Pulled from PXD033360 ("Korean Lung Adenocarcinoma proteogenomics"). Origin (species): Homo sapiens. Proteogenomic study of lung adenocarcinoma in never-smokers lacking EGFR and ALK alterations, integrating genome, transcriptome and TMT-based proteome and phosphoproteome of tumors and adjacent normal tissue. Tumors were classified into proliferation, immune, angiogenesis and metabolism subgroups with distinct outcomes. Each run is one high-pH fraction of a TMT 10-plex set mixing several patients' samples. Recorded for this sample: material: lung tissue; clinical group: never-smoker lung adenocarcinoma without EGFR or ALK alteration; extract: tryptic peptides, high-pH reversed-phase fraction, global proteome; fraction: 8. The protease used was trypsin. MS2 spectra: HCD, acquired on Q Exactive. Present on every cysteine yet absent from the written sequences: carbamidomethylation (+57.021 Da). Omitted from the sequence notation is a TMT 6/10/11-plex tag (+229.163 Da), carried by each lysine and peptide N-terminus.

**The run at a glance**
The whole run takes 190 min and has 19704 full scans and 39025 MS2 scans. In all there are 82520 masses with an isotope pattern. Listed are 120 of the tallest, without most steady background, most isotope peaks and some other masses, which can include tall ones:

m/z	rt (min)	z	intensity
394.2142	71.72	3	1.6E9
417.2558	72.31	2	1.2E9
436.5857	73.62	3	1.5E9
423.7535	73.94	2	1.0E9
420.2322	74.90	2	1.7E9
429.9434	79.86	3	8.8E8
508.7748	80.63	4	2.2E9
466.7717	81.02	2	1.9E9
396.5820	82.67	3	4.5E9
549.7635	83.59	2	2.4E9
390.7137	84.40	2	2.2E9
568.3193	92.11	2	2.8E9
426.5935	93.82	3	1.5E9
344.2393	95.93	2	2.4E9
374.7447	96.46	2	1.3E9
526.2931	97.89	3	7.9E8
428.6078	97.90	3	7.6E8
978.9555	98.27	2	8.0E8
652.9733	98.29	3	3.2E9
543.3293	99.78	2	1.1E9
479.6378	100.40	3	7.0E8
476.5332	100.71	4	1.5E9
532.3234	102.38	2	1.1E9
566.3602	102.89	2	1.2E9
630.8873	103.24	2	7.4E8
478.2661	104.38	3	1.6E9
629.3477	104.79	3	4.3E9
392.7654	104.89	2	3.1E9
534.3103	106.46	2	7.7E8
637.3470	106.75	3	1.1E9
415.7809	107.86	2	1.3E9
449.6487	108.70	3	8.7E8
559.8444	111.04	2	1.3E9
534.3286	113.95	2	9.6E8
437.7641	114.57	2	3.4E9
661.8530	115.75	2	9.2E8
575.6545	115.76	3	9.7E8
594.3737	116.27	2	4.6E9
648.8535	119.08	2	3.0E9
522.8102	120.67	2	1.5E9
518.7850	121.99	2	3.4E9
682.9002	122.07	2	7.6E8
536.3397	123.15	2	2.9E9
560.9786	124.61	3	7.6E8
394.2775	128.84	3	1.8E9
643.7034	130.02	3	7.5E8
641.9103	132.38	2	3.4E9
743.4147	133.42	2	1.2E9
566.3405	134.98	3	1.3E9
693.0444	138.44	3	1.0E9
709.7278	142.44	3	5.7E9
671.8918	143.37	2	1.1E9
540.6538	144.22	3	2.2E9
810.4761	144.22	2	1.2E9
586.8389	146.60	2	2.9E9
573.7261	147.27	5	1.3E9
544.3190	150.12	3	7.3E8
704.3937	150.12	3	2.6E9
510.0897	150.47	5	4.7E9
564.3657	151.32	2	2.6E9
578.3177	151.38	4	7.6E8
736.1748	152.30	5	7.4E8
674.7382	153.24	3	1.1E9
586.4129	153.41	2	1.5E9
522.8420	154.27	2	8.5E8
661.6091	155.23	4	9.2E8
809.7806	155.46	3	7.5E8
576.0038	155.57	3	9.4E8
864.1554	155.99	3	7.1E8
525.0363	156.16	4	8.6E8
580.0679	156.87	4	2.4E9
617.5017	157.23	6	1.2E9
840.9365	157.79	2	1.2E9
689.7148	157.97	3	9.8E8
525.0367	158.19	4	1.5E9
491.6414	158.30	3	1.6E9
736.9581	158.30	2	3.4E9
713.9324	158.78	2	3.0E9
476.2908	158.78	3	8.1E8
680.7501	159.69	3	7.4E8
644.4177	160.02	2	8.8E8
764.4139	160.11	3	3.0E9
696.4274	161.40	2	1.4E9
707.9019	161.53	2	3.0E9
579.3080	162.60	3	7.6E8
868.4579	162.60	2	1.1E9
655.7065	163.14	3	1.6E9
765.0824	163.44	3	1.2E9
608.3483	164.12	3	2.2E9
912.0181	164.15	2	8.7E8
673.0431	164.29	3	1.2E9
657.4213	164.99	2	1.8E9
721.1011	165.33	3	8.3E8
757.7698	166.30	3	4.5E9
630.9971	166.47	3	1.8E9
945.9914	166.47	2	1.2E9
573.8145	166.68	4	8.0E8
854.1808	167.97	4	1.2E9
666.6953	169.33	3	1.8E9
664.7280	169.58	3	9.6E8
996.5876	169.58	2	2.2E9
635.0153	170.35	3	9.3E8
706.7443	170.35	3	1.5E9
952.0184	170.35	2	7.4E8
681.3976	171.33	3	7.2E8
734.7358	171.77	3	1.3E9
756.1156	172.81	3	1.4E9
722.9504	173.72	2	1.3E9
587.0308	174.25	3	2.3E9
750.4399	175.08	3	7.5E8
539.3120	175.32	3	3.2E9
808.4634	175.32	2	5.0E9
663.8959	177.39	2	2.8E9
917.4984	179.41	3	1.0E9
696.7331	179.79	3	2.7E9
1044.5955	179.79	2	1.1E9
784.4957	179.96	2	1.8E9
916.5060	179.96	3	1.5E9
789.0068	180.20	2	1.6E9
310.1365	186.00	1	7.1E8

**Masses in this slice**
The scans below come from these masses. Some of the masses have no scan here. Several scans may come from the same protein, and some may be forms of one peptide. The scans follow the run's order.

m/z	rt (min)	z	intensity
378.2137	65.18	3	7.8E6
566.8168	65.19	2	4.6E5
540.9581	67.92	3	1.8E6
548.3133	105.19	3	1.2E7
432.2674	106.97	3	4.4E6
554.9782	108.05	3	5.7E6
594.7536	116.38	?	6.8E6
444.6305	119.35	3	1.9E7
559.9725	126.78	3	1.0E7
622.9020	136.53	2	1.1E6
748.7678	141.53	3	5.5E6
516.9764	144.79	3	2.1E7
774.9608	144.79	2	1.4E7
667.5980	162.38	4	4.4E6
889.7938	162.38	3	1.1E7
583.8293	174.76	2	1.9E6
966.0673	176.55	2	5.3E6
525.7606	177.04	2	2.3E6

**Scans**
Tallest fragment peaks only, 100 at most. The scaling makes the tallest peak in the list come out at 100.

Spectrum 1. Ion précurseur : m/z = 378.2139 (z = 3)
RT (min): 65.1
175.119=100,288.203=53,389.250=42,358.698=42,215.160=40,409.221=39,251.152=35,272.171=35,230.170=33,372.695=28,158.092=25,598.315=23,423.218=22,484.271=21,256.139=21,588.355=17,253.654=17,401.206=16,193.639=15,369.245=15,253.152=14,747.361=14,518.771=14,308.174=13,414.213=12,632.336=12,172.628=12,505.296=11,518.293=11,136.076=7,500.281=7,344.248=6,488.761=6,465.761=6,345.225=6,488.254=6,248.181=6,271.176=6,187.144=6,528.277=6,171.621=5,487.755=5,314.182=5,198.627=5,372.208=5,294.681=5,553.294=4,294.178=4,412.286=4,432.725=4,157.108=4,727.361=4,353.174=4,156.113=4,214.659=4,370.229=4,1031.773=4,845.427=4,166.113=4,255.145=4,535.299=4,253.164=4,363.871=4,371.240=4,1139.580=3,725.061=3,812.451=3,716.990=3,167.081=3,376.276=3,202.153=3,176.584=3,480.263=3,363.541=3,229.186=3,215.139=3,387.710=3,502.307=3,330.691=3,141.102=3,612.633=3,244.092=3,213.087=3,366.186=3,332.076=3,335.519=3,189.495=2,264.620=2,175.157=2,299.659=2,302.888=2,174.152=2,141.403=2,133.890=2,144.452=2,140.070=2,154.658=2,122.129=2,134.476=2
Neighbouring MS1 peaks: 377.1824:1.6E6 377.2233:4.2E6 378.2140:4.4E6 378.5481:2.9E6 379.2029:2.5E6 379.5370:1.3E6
What each peak is: {"y1": 175.119, "y2": 288.203, "y3": 389.250, "y4": 518.293, "y5": 632.336, "y6": 747.361, "b1^2": 193.639, "b2^2": 251.152, "b3^2": 308.174, "b4^2": 372.695, "b5": 845.427, "b5^2": 423.218, "y1-H2O": 157.108, "y1-NH3": 158.092, "y2-NH3": 271.176, "y3-H2O": 371.240, "y4-H2O": 500.281, "b2-NH3": 484.271, "b3-NH3": 598.315, "b3-NH3^2": 299.659, "b4-NH3": 727.361, "b5-H2O^2": 414.213, "p-H2O^3": 372.208, "int(TL-CO)": 187.144, "int(TL)": 215.139, "int(NE)": 244.092, "cleaved tag": 230.170}
Putative peptide: RDNETLR (confidence 99%)

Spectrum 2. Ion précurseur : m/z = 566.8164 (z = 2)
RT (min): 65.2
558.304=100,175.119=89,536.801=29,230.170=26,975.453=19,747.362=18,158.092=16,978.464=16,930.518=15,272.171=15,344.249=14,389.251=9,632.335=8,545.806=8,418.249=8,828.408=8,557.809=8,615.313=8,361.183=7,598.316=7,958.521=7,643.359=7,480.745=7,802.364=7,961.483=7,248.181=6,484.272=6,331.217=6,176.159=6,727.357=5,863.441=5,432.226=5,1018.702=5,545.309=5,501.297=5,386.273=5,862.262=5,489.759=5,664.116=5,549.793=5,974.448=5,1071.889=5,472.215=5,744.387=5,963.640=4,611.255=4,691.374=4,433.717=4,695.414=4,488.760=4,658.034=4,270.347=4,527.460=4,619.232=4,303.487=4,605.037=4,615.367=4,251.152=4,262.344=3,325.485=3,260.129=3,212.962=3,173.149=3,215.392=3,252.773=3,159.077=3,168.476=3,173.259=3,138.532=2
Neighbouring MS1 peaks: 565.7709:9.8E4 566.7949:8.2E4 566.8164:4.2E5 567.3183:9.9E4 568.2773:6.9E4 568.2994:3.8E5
The same neutral mass as scan 1, in a different charge state and at about the same time. Shared peaks include scan 1's y1, y3, y5 and y6.
What each peak is: {"y1": 175.119, "y3": 389.251, "y5": 632.335, "y6": 747.362, "b1": 386.273, "b2": 501.297, "b4": 744.387, "b6": 958.521, "y1-NH3": 158.092, "y5-NH3": 615.313, "b2-NH3": 484.272, "b3-NH3": 598.316, "b4-NH3": 727.357, "b5-NH3": 828.408, "a6": 930.518, "p-H2O^2": 557.809, "p-NH3^2": 558.304, "cleaved tag": 230.170}
Putative peptide: RDNETLR (confidence 75%); else something unlisted (confidence 25%)

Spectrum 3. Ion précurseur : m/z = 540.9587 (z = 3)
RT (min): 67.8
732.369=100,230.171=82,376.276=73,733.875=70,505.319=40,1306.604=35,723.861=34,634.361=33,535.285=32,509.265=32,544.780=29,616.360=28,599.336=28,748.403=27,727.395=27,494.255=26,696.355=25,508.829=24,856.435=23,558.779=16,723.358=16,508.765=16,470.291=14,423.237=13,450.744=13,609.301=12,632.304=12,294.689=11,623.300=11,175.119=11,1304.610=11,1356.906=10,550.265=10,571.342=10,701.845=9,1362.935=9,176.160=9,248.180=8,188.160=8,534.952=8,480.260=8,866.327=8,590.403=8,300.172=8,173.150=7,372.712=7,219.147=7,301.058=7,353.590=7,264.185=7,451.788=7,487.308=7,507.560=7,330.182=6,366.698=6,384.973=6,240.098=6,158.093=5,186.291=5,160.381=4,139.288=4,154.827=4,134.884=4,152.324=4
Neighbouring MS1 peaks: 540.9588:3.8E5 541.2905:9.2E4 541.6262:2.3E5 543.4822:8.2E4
What each peak is: {"y1": 376.276, "y2": 505.319, "y3": 634.361, "y4": 748.403, "b3": 616.360, "b4^2": 372.712, "b6^2": 494.255, "b7^2": 558.779, "b8^2": 623.300, "y2-H2O": 487.308, "b2-NH3": 470.291, "b3-NH3": 599.336, "b3-NH3^2": 300.172, "b4-NH3": 727.395, "b5-NH3": 856.435, "b7-NH3^2": 550.265, "p-H2O^3": 534.952, "p-NH3^3": 535.285, "cleaved tag": 230.171}
Putative peptide: TREQENEEK (confidence 90%)

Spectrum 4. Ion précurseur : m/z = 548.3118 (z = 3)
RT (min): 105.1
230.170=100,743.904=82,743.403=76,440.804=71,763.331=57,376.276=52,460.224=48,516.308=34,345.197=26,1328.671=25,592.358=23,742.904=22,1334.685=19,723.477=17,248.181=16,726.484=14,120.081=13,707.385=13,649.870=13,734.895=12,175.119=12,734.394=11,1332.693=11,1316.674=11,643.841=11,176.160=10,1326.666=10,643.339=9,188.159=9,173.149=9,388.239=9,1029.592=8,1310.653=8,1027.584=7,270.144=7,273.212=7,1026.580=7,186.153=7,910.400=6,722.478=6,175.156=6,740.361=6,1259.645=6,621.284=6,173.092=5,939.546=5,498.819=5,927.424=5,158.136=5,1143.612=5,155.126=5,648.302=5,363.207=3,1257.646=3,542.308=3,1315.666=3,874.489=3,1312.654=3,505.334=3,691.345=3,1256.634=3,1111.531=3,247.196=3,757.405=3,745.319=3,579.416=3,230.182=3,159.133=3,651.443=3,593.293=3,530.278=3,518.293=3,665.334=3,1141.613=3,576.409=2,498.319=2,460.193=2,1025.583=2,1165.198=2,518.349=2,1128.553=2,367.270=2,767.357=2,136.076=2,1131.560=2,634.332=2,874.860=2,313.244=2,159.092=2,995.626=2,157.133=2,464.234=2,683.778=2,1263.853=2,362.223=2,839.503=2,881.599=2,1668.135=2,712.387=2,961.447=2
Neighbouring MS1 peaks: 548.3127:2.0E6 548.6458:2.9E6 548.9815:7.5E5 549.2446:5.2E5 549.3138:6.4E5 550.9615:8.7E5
What each peak is: {"y1": 376.276, "y2^2": 367.270, "y3^2": 440.804, "y4": 995.626, "y4^2": 498.319, "y6^2": 592.358, "y7^2": 649.870, "b1": 345.197, "b2": 460.224, "b4": 648.302, "b5": 763.331, "b6": 910.400, "b7^2": 634.332, "b5-H2O": 745.319, "p-H2O^3": 542.308, "Imm-F": 120.081, "cleaved tag": 230.170}
Putative peptide: DDSTDFKK (confidence 99%)

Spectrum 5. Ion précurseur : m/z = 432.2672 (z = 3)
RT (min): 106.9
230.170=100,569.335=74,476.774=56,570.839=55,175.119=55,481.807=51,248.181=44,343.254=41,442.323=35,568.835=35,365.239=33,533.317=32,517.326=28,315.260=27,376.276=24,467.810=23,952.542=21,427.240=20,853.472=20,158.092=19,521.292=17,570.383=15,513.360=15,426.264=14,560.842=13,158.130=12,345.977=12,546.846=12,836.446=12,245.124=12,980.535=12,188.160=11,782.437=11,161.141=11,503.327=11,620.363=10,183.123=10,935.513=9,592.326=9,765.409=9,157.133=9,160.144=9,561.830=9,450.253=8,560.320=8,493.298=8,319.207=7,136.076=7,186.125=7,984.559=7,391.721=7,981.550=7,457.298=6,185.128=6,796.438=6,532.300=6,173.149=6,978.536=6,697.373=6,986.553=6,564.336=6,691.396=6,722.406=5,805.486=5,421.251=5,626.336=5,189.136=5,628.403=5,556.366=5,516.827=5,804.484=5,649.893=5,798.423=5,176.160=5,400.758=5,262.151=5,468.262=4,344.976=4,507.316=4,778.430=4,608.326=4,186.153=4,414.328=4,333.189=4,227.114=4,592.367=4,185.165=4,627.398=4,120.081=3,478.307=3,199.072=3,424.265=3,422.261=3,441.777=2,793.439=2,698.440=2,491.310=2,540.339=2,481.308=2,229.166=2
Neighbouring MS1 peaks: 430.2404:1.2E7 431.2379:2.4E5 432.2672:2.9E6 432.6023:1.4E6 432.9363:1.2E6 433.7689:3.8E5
What each peak is: {"y1": 376.276, "y2": 491.310, "y4": 782.437, "y4^2": 391.721, "y5": 853.472, "y5^2": 427.240, "y6": 952.542, "y6^2": 476.774, "b1": 343.254, "b2": 442.323, "b3": 513.360, "b5": 804.484, "y4-NH3": 765.409, "y5-NH3": 836.446, "y6-NH3": 935.513, "y6-NH3^2": 468.262, "a1": 315.260, "a2": 414.328, "p-H2O^3": 426.264, "Imm-Y": 136.076}
Putative peptide: IVAQYDK (confidence 65%); else something unlisted (confidence 35%)

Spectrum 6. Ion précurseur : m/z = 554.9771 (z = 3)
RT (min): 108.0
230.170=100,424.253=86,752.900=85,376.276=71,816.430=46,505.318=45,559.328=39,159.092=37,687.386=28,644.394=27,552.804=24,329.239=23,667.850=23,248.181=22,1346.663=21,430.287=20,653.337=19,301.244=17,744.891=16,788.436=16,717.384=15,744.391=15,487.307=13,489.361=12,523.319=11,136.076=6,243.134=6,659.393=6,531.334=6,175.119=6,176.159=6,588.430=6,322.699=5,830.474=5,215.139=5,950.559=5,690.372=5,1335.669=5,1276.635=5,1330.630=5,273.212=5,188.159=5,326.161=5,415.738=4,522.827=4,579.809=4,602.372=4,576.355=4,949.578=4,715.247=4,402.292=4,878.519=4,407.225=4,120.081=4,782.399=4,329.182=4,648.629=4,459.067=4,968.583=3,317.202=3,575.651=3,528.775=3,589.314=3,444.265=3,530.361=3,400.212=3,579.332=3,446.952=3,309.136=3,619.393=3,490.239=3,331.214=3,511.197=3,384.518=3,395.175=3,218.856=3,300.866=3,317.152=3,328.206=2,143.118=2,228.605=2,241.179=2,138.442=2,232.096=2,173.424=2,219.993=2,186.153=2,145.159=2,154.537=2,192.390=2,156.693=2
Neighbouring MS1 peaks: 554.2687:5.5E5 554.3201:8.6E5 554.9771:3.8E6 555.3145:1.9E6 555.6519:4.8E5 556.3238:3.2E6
What each peak is: {"y1": 376.276, "y2": 505.318, "y3^2": 331.214, "y4^2": 424.253, "y6^2": 552.804, "y8^2": 667.850, "b1": 329.239, "b2": 430.287, "b3": 559.328, "b4": 687.386, "b5": 816.430, "b7^2": 579.809, "y2-H2O": 487.307, "y3-NH3": 644.394, "y3-NH3^2": 322.699, "y4-NH3": 830.474, "y4-NH3^2": 415.738, "a1": 301.244, "a2": 402.292, "a3": 531.334, "a4": 659.393, "a5": 788.436, "Imm-W": 159.092, "cleaved tag": 230.170}
Putative peptide: VTEQEWREK (confidence 99%)

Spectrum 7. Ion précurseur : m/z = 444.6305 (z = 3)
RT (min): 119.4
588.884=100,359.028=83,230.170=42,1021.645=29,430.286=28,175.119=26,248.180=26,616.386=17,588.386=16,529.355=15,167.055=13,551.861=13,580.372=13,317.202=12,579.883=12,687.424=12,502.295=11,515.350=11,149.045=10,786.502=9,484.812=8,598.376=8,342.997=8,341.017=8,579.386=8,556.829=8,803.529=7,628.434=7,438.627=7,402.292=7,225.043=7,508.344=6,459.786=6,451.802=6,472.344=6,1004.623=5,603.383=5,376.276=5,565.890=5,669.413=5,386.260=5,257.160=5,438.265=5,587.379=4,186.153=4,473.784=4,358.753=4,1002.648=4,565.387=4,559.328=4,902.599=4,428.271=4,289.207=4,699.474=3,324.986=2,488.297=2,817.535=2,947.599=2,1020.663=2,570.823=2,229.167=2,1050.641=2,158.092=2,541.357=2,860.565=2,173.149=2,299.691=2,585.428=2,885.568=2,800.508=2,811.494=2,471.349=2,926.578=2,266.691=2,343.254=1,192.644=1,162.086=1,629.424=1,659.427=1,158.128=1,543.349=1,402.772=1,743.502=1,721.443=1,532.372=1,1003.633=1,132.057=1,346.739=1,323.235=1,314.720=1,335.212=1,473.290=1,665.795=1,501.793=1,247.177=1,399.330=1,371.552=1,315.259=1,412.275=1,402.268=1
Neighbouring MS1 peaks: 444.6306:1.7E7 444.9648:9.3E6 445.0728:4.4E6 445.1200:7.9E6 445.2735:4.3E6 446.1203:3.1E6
What each peak is: {"y1": 175.119, "y2": 532.372, "y2^2": 266.691, "y3^2": 323.235, "y4^2": 358.753, "y5": 803.529, "y5^2": 402.268, "y6": 902.599, "y6^2": 451.802, "y7^2": 508.344, "b1": 317.202, "b2": 430.286, "b3": 529.355, "b4": 616.386, "b5": 687.424, "b6": 800.508, "b7^2": 579.386, "y1-NH3": 158.092, "y2-NH3": 515.350, "y3-NH3": 628.434, "y3-NH3^2": 314.720, "y4-NH3": 699.474, "y5-NH3": 786.502, "y6-NH3": 885.568, "b2-H2O": 412.275, "b4-H2O": 598.376, "b5-H2O": 669.413, "a1": 289.207, "a2": 402.292, "a5": 659.427, "p-H2O^3": 438.627, "cleaved tag": 230.170}
Putative peptide: SIVSALKR (confidence 99%)

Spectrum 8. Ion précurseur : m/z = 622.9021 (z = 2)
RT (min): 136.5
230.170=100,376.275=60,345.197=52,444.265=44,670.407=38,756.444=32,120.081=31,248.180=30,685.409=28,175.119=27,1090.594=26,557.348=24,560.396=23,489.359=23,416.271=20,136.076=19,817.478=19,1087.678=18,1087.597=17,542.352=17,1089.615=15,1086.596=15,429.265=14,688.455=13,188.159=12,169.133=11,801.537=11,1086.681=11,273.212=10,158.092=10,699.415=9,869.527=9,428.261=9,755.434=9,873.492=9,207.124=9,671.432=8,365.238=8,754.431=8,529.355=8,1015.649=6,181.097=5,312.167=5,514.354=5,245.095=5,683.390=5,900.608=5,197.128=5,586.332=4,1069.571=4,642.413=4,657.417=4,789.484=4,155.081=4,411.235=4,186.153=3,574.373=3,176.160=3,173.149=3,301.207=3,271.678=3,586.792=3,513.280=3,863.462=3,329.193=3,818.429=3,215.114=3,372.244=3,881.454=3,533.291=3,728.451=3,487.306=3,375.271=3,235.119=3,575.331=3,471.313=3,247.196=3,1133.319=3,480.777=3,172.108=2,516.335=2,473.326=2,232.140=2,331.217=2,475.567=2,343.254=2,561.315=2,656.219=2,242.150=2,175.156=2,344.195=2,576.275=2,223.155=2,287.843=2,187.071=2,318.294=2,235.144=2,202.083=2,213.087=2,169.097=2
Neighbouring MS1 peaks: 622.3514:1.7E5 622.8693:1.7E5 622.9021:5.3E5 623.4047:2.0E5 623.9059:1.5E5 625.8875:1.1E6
What each peak is: {"y1": 376.275, "y2": 489.359, "y3": 560.396, "y4": 688.455, "y5": 801.537, "y6": 900.608, "b1": 345.197, "b2": 444.265, "b3": 557.348, "b4": 685.409, "b5": 756.444, "b6": 869.527, "y4-NH3": 671.432, "a2": 416.271, "a3": 529.355, "a4": 657.417, "a5": 728.451, "cleaved tag": 230.170}
Putative peptide: DVIQAIK (confidence 99%)

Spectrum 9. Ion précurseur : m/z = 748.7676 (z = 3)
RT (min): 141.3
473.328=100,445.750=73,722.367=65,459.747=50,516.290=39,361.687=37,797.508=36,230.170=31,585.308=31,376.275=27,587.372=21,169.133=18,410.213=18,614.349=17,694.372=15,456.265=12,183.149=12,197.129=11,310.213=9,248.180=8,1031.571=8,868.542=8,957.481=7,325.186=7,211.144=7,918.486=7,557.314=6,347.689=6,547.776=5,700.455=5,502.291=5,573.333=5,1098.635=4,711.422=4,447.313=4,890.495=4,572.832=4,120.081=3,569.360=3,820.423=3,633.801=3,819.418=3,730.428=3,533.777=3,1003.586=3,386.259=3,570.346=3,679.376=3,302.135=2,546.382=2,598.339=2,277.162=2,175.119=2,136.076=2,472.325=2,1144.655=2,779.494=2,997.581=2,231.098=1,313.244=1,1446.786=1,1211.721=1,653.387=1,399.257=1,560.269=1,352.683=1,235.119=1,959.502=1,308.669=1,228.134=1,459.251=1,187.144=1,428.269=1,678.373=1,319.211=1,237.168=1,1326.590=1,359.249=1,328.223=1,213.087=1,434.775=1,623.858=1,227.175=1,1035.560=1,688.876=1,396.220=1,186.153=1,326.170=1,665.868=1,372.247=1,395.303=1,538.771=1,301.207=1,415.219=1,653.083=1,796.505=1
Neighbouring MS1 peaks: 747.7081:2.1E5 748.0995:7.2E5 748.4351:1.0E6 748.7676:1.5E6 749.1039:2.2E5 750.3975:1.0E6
What each peak is: {"y1": 376.275, "y2": 473.328, "y2^2": 237.168, "y3": 587.372, "y4": 700.455, "y5": 797.508, "y5^2": 399.257, "y6": 868.542, "y6^2": 434.775, "y7": 997.581, "y8": 1098.635, "y9": 1211.721, "b2": 456.265, "b3": 585.308, "b4": 722.367, "b4^2": 361.687, "b5": 819.418, "b5^2": 410.213, "y1-NH3": 359.249, "y3-H2O": 569.360, "y3-NH3": 570.346, "b4-H2O^2": 352.683, "a2": 428.269, "a3": 557.314, "a4": 694.372, "int(PL-CO)": 183.149, "int(PL)": 211.144, "int(TE-H2O)": 213.087, "int(LL)": 227.175, "int(LN)": 228.134, "int(TE)": 231.098, "int(HP)": 235.119, "int(TEA)": 302.135, "int(TLL-H2O)": 310.213, "int(PLN)": 325.186, "int(TLL)": 328.223, "int(LTEA)": 415.219, "cleaved tag": 230.170}
Putative peptide: PEEHPTLLTEAPLNPK (confidence 90%)

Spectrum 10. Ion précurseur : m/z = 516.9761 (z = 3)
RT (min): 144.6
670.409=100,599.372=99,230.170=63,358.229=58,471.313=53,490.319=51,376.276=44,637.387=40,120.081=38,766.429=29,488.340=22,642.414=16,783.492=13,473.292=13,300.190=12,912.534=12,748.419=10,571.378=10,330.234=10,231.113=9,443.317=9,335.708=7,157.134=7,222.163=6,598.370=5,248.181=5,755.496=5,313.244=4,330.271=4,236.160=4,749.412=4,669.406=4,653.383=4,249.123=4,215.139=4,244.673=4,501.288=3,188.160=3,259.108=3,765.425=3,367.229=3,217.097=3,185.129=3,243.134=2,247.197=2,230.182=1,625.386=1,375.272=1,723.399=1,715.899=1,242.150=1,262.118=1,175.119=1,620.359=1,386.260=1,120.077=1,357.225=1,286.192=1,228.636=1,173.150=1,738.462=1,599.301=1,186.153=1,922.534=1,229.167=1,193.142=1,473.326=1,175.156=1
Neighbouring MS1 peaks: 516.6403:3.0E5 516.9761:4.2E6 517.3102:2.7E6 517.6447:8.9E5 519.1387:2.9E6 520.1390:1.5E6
What each peak is: {"y1": 376.276, "y2": 490.319, "y3": 637.387, "y4": 766.429, "b1": 358.229, "b2": 471.313, "b3": 599.372, "b4": 670.409, "b5": 783.492, "b6": 912.534, "y2-NH3": 473.292, "y3-NH3": 620.359, "y4-H2O": 748.419, "b4-NH3": 653.383, "a1": 330.234, "a2": 443.317, "a3": 571.378, "a4": 642.414, "a5": 755.496, "int(AI-CO)": 157.134, "int(AI)": 185.129, "int(IE-CO)": 215.139, "int(LQ)": 242.150, "int(IE)": 243.134, "int(FN)": 262.118, "Imm-F": 120.081, "cleaved tag": 230.170}
Putative peptide: QLQAIEFNK (confidence 99%)

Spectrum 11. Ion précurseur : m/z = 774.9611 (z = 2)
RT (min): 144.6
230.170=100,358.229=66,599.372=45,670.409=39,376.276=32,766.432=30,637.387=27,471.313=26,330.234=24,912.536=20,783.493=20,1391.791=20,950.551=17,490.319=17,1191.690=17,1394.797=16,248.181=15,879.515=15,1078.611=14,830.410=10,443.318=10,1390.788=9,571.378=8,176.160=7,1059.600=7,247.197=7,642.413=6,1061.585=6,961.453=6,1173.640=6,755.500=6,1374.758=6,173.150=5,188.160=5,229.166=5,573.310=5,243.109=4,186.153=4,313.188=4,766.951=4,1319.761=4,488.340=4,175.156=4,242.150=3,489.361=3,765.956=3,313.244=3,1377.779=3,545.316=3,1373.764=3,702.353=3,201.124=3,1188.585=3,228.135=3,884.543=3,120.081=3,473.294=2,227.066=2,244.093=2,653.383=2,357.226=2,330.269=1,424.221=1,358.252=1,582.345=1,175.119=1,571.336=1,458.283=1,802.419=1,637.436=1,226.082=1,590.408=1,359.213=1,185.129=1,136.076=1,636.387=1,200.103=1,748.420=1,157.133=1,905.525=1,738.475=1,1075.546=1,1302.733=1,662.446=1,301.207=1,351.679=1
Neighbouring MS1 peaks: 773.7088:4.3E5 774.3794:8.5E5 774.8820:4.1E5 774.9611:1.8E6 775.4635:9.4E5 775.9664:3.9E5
Same neutral mass as scan 10, at another charge and at about the same time. Recurring here: that scan's b3, b4, b5, b6, y1, y2, y3 and y4.
What each peak is: {"y1": 376.276, "y2": 490.319, "y3": 637.387, "y4": 766.432, "y5": 879.515, "y6": 950.551, "y7": 1078.611, "y8": 1191.690, "b1": 358.229, "b2": 471.313, "b3": 599.372, "b4": 670.409, "b5": 783.493, "b6": 912.536, "b7": 1059.600, "b8": 1173.640, "y2-NH3": 473.294, "y4-H2O": 748.420, "y7-NH3": 1061.585, "b3-NH3": 582.345, "b4-NH3": 653.383, "a1": 330.234, "a2": 443.318, "a3": 571.378, "a4": 642.413, "a5": 755.500, "a6": 884.543, "p-H2O^2": 765.956, "int(AI-CO)": 157.133, "int(AI)": 185.129, "int(QA)": 200.103, "int(LQ)": 242.150, "int(LQA)": 313.188, "Imm-F": 120.081, "cleaved tag": 230.170}
Putative peptide: QLQAIEFNK (confidence 99%)

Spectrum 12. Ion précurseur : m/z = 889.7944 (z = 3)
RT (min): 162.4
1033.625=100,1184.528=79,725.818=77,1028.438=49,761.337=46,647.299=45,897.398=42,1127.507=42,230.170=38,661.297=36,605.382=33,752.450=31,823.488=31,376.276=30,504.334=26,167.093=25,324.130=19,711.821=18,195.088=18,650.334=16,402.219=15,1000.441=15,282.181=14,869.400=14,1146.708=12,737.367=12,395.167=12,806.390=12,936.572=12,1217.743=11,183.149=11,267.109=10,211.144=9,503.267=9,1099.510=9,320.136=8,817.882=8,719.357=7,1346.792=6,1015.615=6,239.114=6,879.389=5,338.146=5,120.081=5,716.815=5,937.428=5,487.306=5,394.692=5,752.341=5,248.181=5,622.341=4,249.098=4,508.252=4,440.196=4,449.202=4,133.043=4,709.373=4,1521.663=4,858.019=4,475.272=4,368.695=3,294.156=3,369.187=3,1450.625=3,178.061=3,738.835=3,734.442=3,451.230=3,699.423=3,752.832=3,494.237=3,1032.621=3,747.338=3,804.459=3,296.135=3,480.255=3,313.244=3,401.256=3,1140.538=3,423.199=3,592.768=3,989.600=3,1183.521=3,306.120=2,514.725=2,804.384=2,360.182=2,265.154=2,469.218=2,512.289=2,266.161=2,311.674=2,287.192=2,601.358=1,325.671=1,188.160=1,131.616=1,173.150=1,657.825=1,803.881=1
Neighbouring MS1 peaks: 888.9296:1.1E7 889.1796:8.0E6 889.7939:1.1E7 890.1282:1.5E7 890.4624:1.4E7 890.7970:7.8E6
What each peak is: {"y1": 376.276, "y2": 504.334, "y3": 605.382, "y4": 752.450, "y5": 823.488, "y6": 936.572, "y7": 1033.625, "y8": 1146.708, "y9": 1217.743, "y10": 1346.792, "b1": 287.192, "b2": 402.219, "b3": 503.267, "b4": 650.334, "b5": 737.367, "b6": 897.398, "b7": 1028.438, "b8": 1127.507, "b9": 1184.528, "b10^2": 661.297, "b11": 1450.625, "b11^2": 725.818, "b12": 1521.663, "b12^2": 761.337, "b13^2": 817.882, "y2-NH3": 487.306, "y4-H2O": 734.442, "y7-H2O": 1015.615, "b5-H2O": 719.357, "b6-H2O": 879.389, "b11-H2O^2": 716.815, "a3": 475.272, "a4": 622.341, "a5": 709.373, "a6": 869.400, "a7": 1000.441, "a8": 1099.510, "int(GH-CO)": 167.093, "int(LP-CO)": 183.149, "int(GH)": 195.088, "int(LP)": 211.144, "int(HE-CO)": 239.114, "int(HE-H2O)": 249.098, "int(HE)": 267.109, "int(ALP)": 282.181, "int(VGH)": 294.156, "int(GHE-H2O)": 306.120, "int(HEA-H2O)": 320.136, "int(GHE)": 324.130, "int(HEA)": 338.146, "int(GHEA)": 395.167, "int(VGHE)": 423.199, "int(HEAL)": 451.230, "Imm-F": 120.081, "Imm-C(cam)": 133.043, "cleaved tag": 230.170}
Putative peptide: GDTFSCMVGHEALPLAFTQK (confidence 99%)

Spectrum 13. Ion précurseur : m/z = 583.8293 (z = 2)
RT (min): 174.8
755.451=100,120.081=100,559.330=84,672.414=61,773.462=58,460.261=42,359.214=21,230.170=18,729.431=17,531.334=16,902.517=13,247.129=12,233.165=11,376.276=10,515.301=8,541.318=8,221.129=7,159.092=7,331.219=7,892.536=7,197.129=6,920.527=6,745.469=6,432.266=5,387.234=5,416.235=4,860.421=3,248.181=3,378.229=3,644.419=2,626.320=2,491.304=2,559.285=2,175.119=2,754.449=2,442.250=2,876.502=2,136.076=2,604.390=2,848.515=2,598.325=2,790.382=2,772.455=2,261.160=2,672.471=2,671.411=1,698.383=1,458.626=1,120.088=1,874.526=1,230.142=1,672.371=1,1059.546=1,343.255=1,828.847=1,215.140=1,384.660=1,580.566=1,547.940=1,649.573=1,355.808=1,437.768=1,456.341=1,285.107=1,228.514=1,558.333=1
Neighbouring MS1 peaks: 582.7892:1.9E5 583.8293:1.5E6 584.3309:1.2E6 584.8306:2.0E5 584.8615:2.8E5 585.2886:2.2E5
What each peak is: {"y2": 247.129, "b1": 359.214, "b2": 460.261, "b3": 559.330, "b4": 672.414, "b5": 773.462, "b6": 920.527, "b2-H2O": 442.250, "b3-H2O": 541.318, "b5-H2O": 755.451, "b6-H2O": 902.517, "a1": 331.219, "a2": 432.266, "a3": 531.334, "a4": 644.419, "a5": 745.469, "a6": 892.536, "int(LT-H2O)": 197.129, "int(LT)": 215.140, "int(FI-CO)": 233.165, "int(FI)": 261.160, "Imm-F": 120.081, "cleaved tag": 230.170}
Putative peptide: ETVLTFID (confidence 99%)

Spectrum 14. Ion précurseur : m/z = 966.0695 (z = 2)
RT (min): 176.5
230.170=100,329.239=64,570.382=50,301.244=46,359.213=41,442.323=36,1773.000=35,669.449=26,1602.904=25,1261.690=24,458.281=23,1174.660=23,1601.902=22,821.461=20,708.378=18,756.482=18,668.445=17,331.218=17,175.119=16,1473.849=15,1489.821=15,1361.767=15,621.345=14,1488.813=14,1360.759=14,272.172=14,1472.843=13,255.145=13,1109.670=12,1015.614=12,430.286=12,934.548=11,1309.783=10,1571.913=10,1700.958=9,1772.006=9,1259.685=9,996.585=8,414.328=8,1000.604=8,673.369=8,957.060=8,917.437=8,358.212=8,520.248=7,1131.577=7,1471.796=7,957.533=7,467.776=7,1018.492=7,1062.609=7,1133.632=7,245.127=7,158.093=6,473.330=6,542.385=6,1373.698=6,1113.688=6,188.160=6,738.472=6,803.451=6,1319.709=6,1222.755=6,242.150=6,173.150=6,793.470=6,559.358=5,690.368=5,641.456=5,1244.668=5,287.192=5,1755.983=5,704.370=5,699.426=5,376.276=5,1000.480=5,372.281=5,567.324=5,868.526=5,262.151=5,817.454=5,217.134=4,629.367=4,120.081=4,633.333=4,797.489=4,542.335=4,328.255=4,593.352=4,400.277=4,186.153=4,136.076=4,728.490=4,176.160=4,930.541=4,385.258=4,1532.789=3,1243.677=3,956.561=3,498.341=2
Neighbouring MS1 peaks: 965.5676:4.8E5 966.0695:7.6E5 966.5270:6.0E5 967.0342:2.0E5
What each peak is: {"y1": 175.119, "y2": 272.172, "y3": 385.258, "y4": 498.341, "y6": 668.445, "y7": 797.489, "y8": 868.526, "y9": 996.585, "y10": 1109.670, "y11": 1222.755, "y12": 1309.783, "y13": 1472.843, "y14": 1571.913, "b1": 359.213, "b2": 458.281, "b3": 621.345, "b4": 708.378, "b5": 821.461, "b6": 934.548, "b7": 1062.609, "b8": 1133.632, "b10": 1319.709, "y1-NH3": 158.093, "y2-NH3": 255.145, "b4-H2O": 690.368, "b5-H2O": 803.451, "b9-H2O": 1244.668, "a1": 331.218, "a2": 430.286, "a3": 593.352, "a5": 793.470, "p-H2O^2": 956.561, "p-NH3^2": 957.060, "Imm-Y": 136.076, "cleaved tag": 230.170, "y6 13C": 669.449, "y13 13C": 1473.849}
Putative peptide: EVYSILQAEGILLPR at M+1 (confidence 99%)

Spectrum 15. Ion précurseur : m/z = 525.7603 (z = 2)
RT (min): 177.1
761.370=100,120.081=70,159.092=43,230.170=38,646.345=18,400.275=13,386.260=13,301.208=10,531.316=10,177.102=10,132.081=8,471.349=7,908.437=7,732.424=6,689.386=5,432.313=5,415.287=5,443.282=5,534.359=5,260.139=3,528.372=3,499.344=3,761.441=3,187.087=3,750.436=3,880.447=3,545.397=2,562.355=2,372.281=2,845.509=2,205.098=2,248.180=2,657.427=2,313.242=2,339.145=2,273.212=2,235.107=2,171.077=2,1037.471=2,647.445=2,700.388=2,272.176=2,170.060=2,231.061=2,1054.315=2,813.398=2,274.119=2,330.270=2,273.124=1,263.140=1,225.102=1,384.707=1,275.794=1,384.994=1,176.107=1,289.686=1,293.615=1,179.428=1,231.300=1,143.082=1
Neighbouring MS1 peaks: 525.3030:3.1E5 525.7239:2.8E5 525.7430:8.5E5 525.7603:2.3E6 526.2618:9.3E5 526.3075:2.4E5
What each peak is: nothing assigned
Putative peptide: not identified

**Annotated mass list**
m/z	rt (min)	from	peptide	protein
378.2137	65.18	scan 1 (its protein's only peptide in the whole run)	RDNETLR	VAV1 (or a close relative) (rests on one peptide)
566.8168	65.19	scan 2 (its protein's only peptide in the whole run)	RDNETLR (uncertain)	VAV1 (or a close relative), if the peptide is right (rests on one peptide)
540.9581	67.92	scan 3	TREQENEEK	PPP1R12A
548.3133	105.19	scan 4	DDSTDFKK	PPP1R12A
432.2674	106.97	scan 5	IVAQYDK (uncertain)	PLCB4, if the peptide is right
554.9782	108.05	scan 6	VTEQEWREK	CLTB
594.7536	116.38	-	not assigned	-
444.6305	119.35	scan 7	SIVSALKR	C5
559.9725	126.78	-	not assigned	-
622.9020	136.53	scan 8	DVIQAIK	PLCB4
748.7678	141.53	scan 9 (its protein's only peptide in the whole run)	PEEHPTLLTEAPLNPK	ACTC1 (or a close relative) (rests on one peptide)
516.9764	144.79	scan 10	QLQAIEFNK	SRP72
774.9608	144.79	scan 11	QLQAIEFNK	SRP72
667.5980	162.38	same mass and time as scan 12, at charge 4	GDTFSCMVGHEALPLAFTQK	IGHA1
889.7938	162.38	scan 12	GDTFSCMVGHEALPLAFTQK	IGHA1
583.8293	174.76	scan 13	ETVLTFID	C5
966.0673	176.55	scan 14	EVYSILQAEGILLPR at M+1	PPIP5K2
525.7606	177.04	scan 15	not assigned	-

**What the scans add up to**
- Scans 3 and 4: 2 peptides of Protein phosphatase 1 regulatory subunit 12A (PPP1R12A, O14974). These scans cover residues 719-727 and 927-934 of its 1030 residues.
- Scans 7 and 13: 2 peptides of Complement C5 (C5, P01031). These scans cover residues 158-165 and 1207-1214 of its 1676 residues.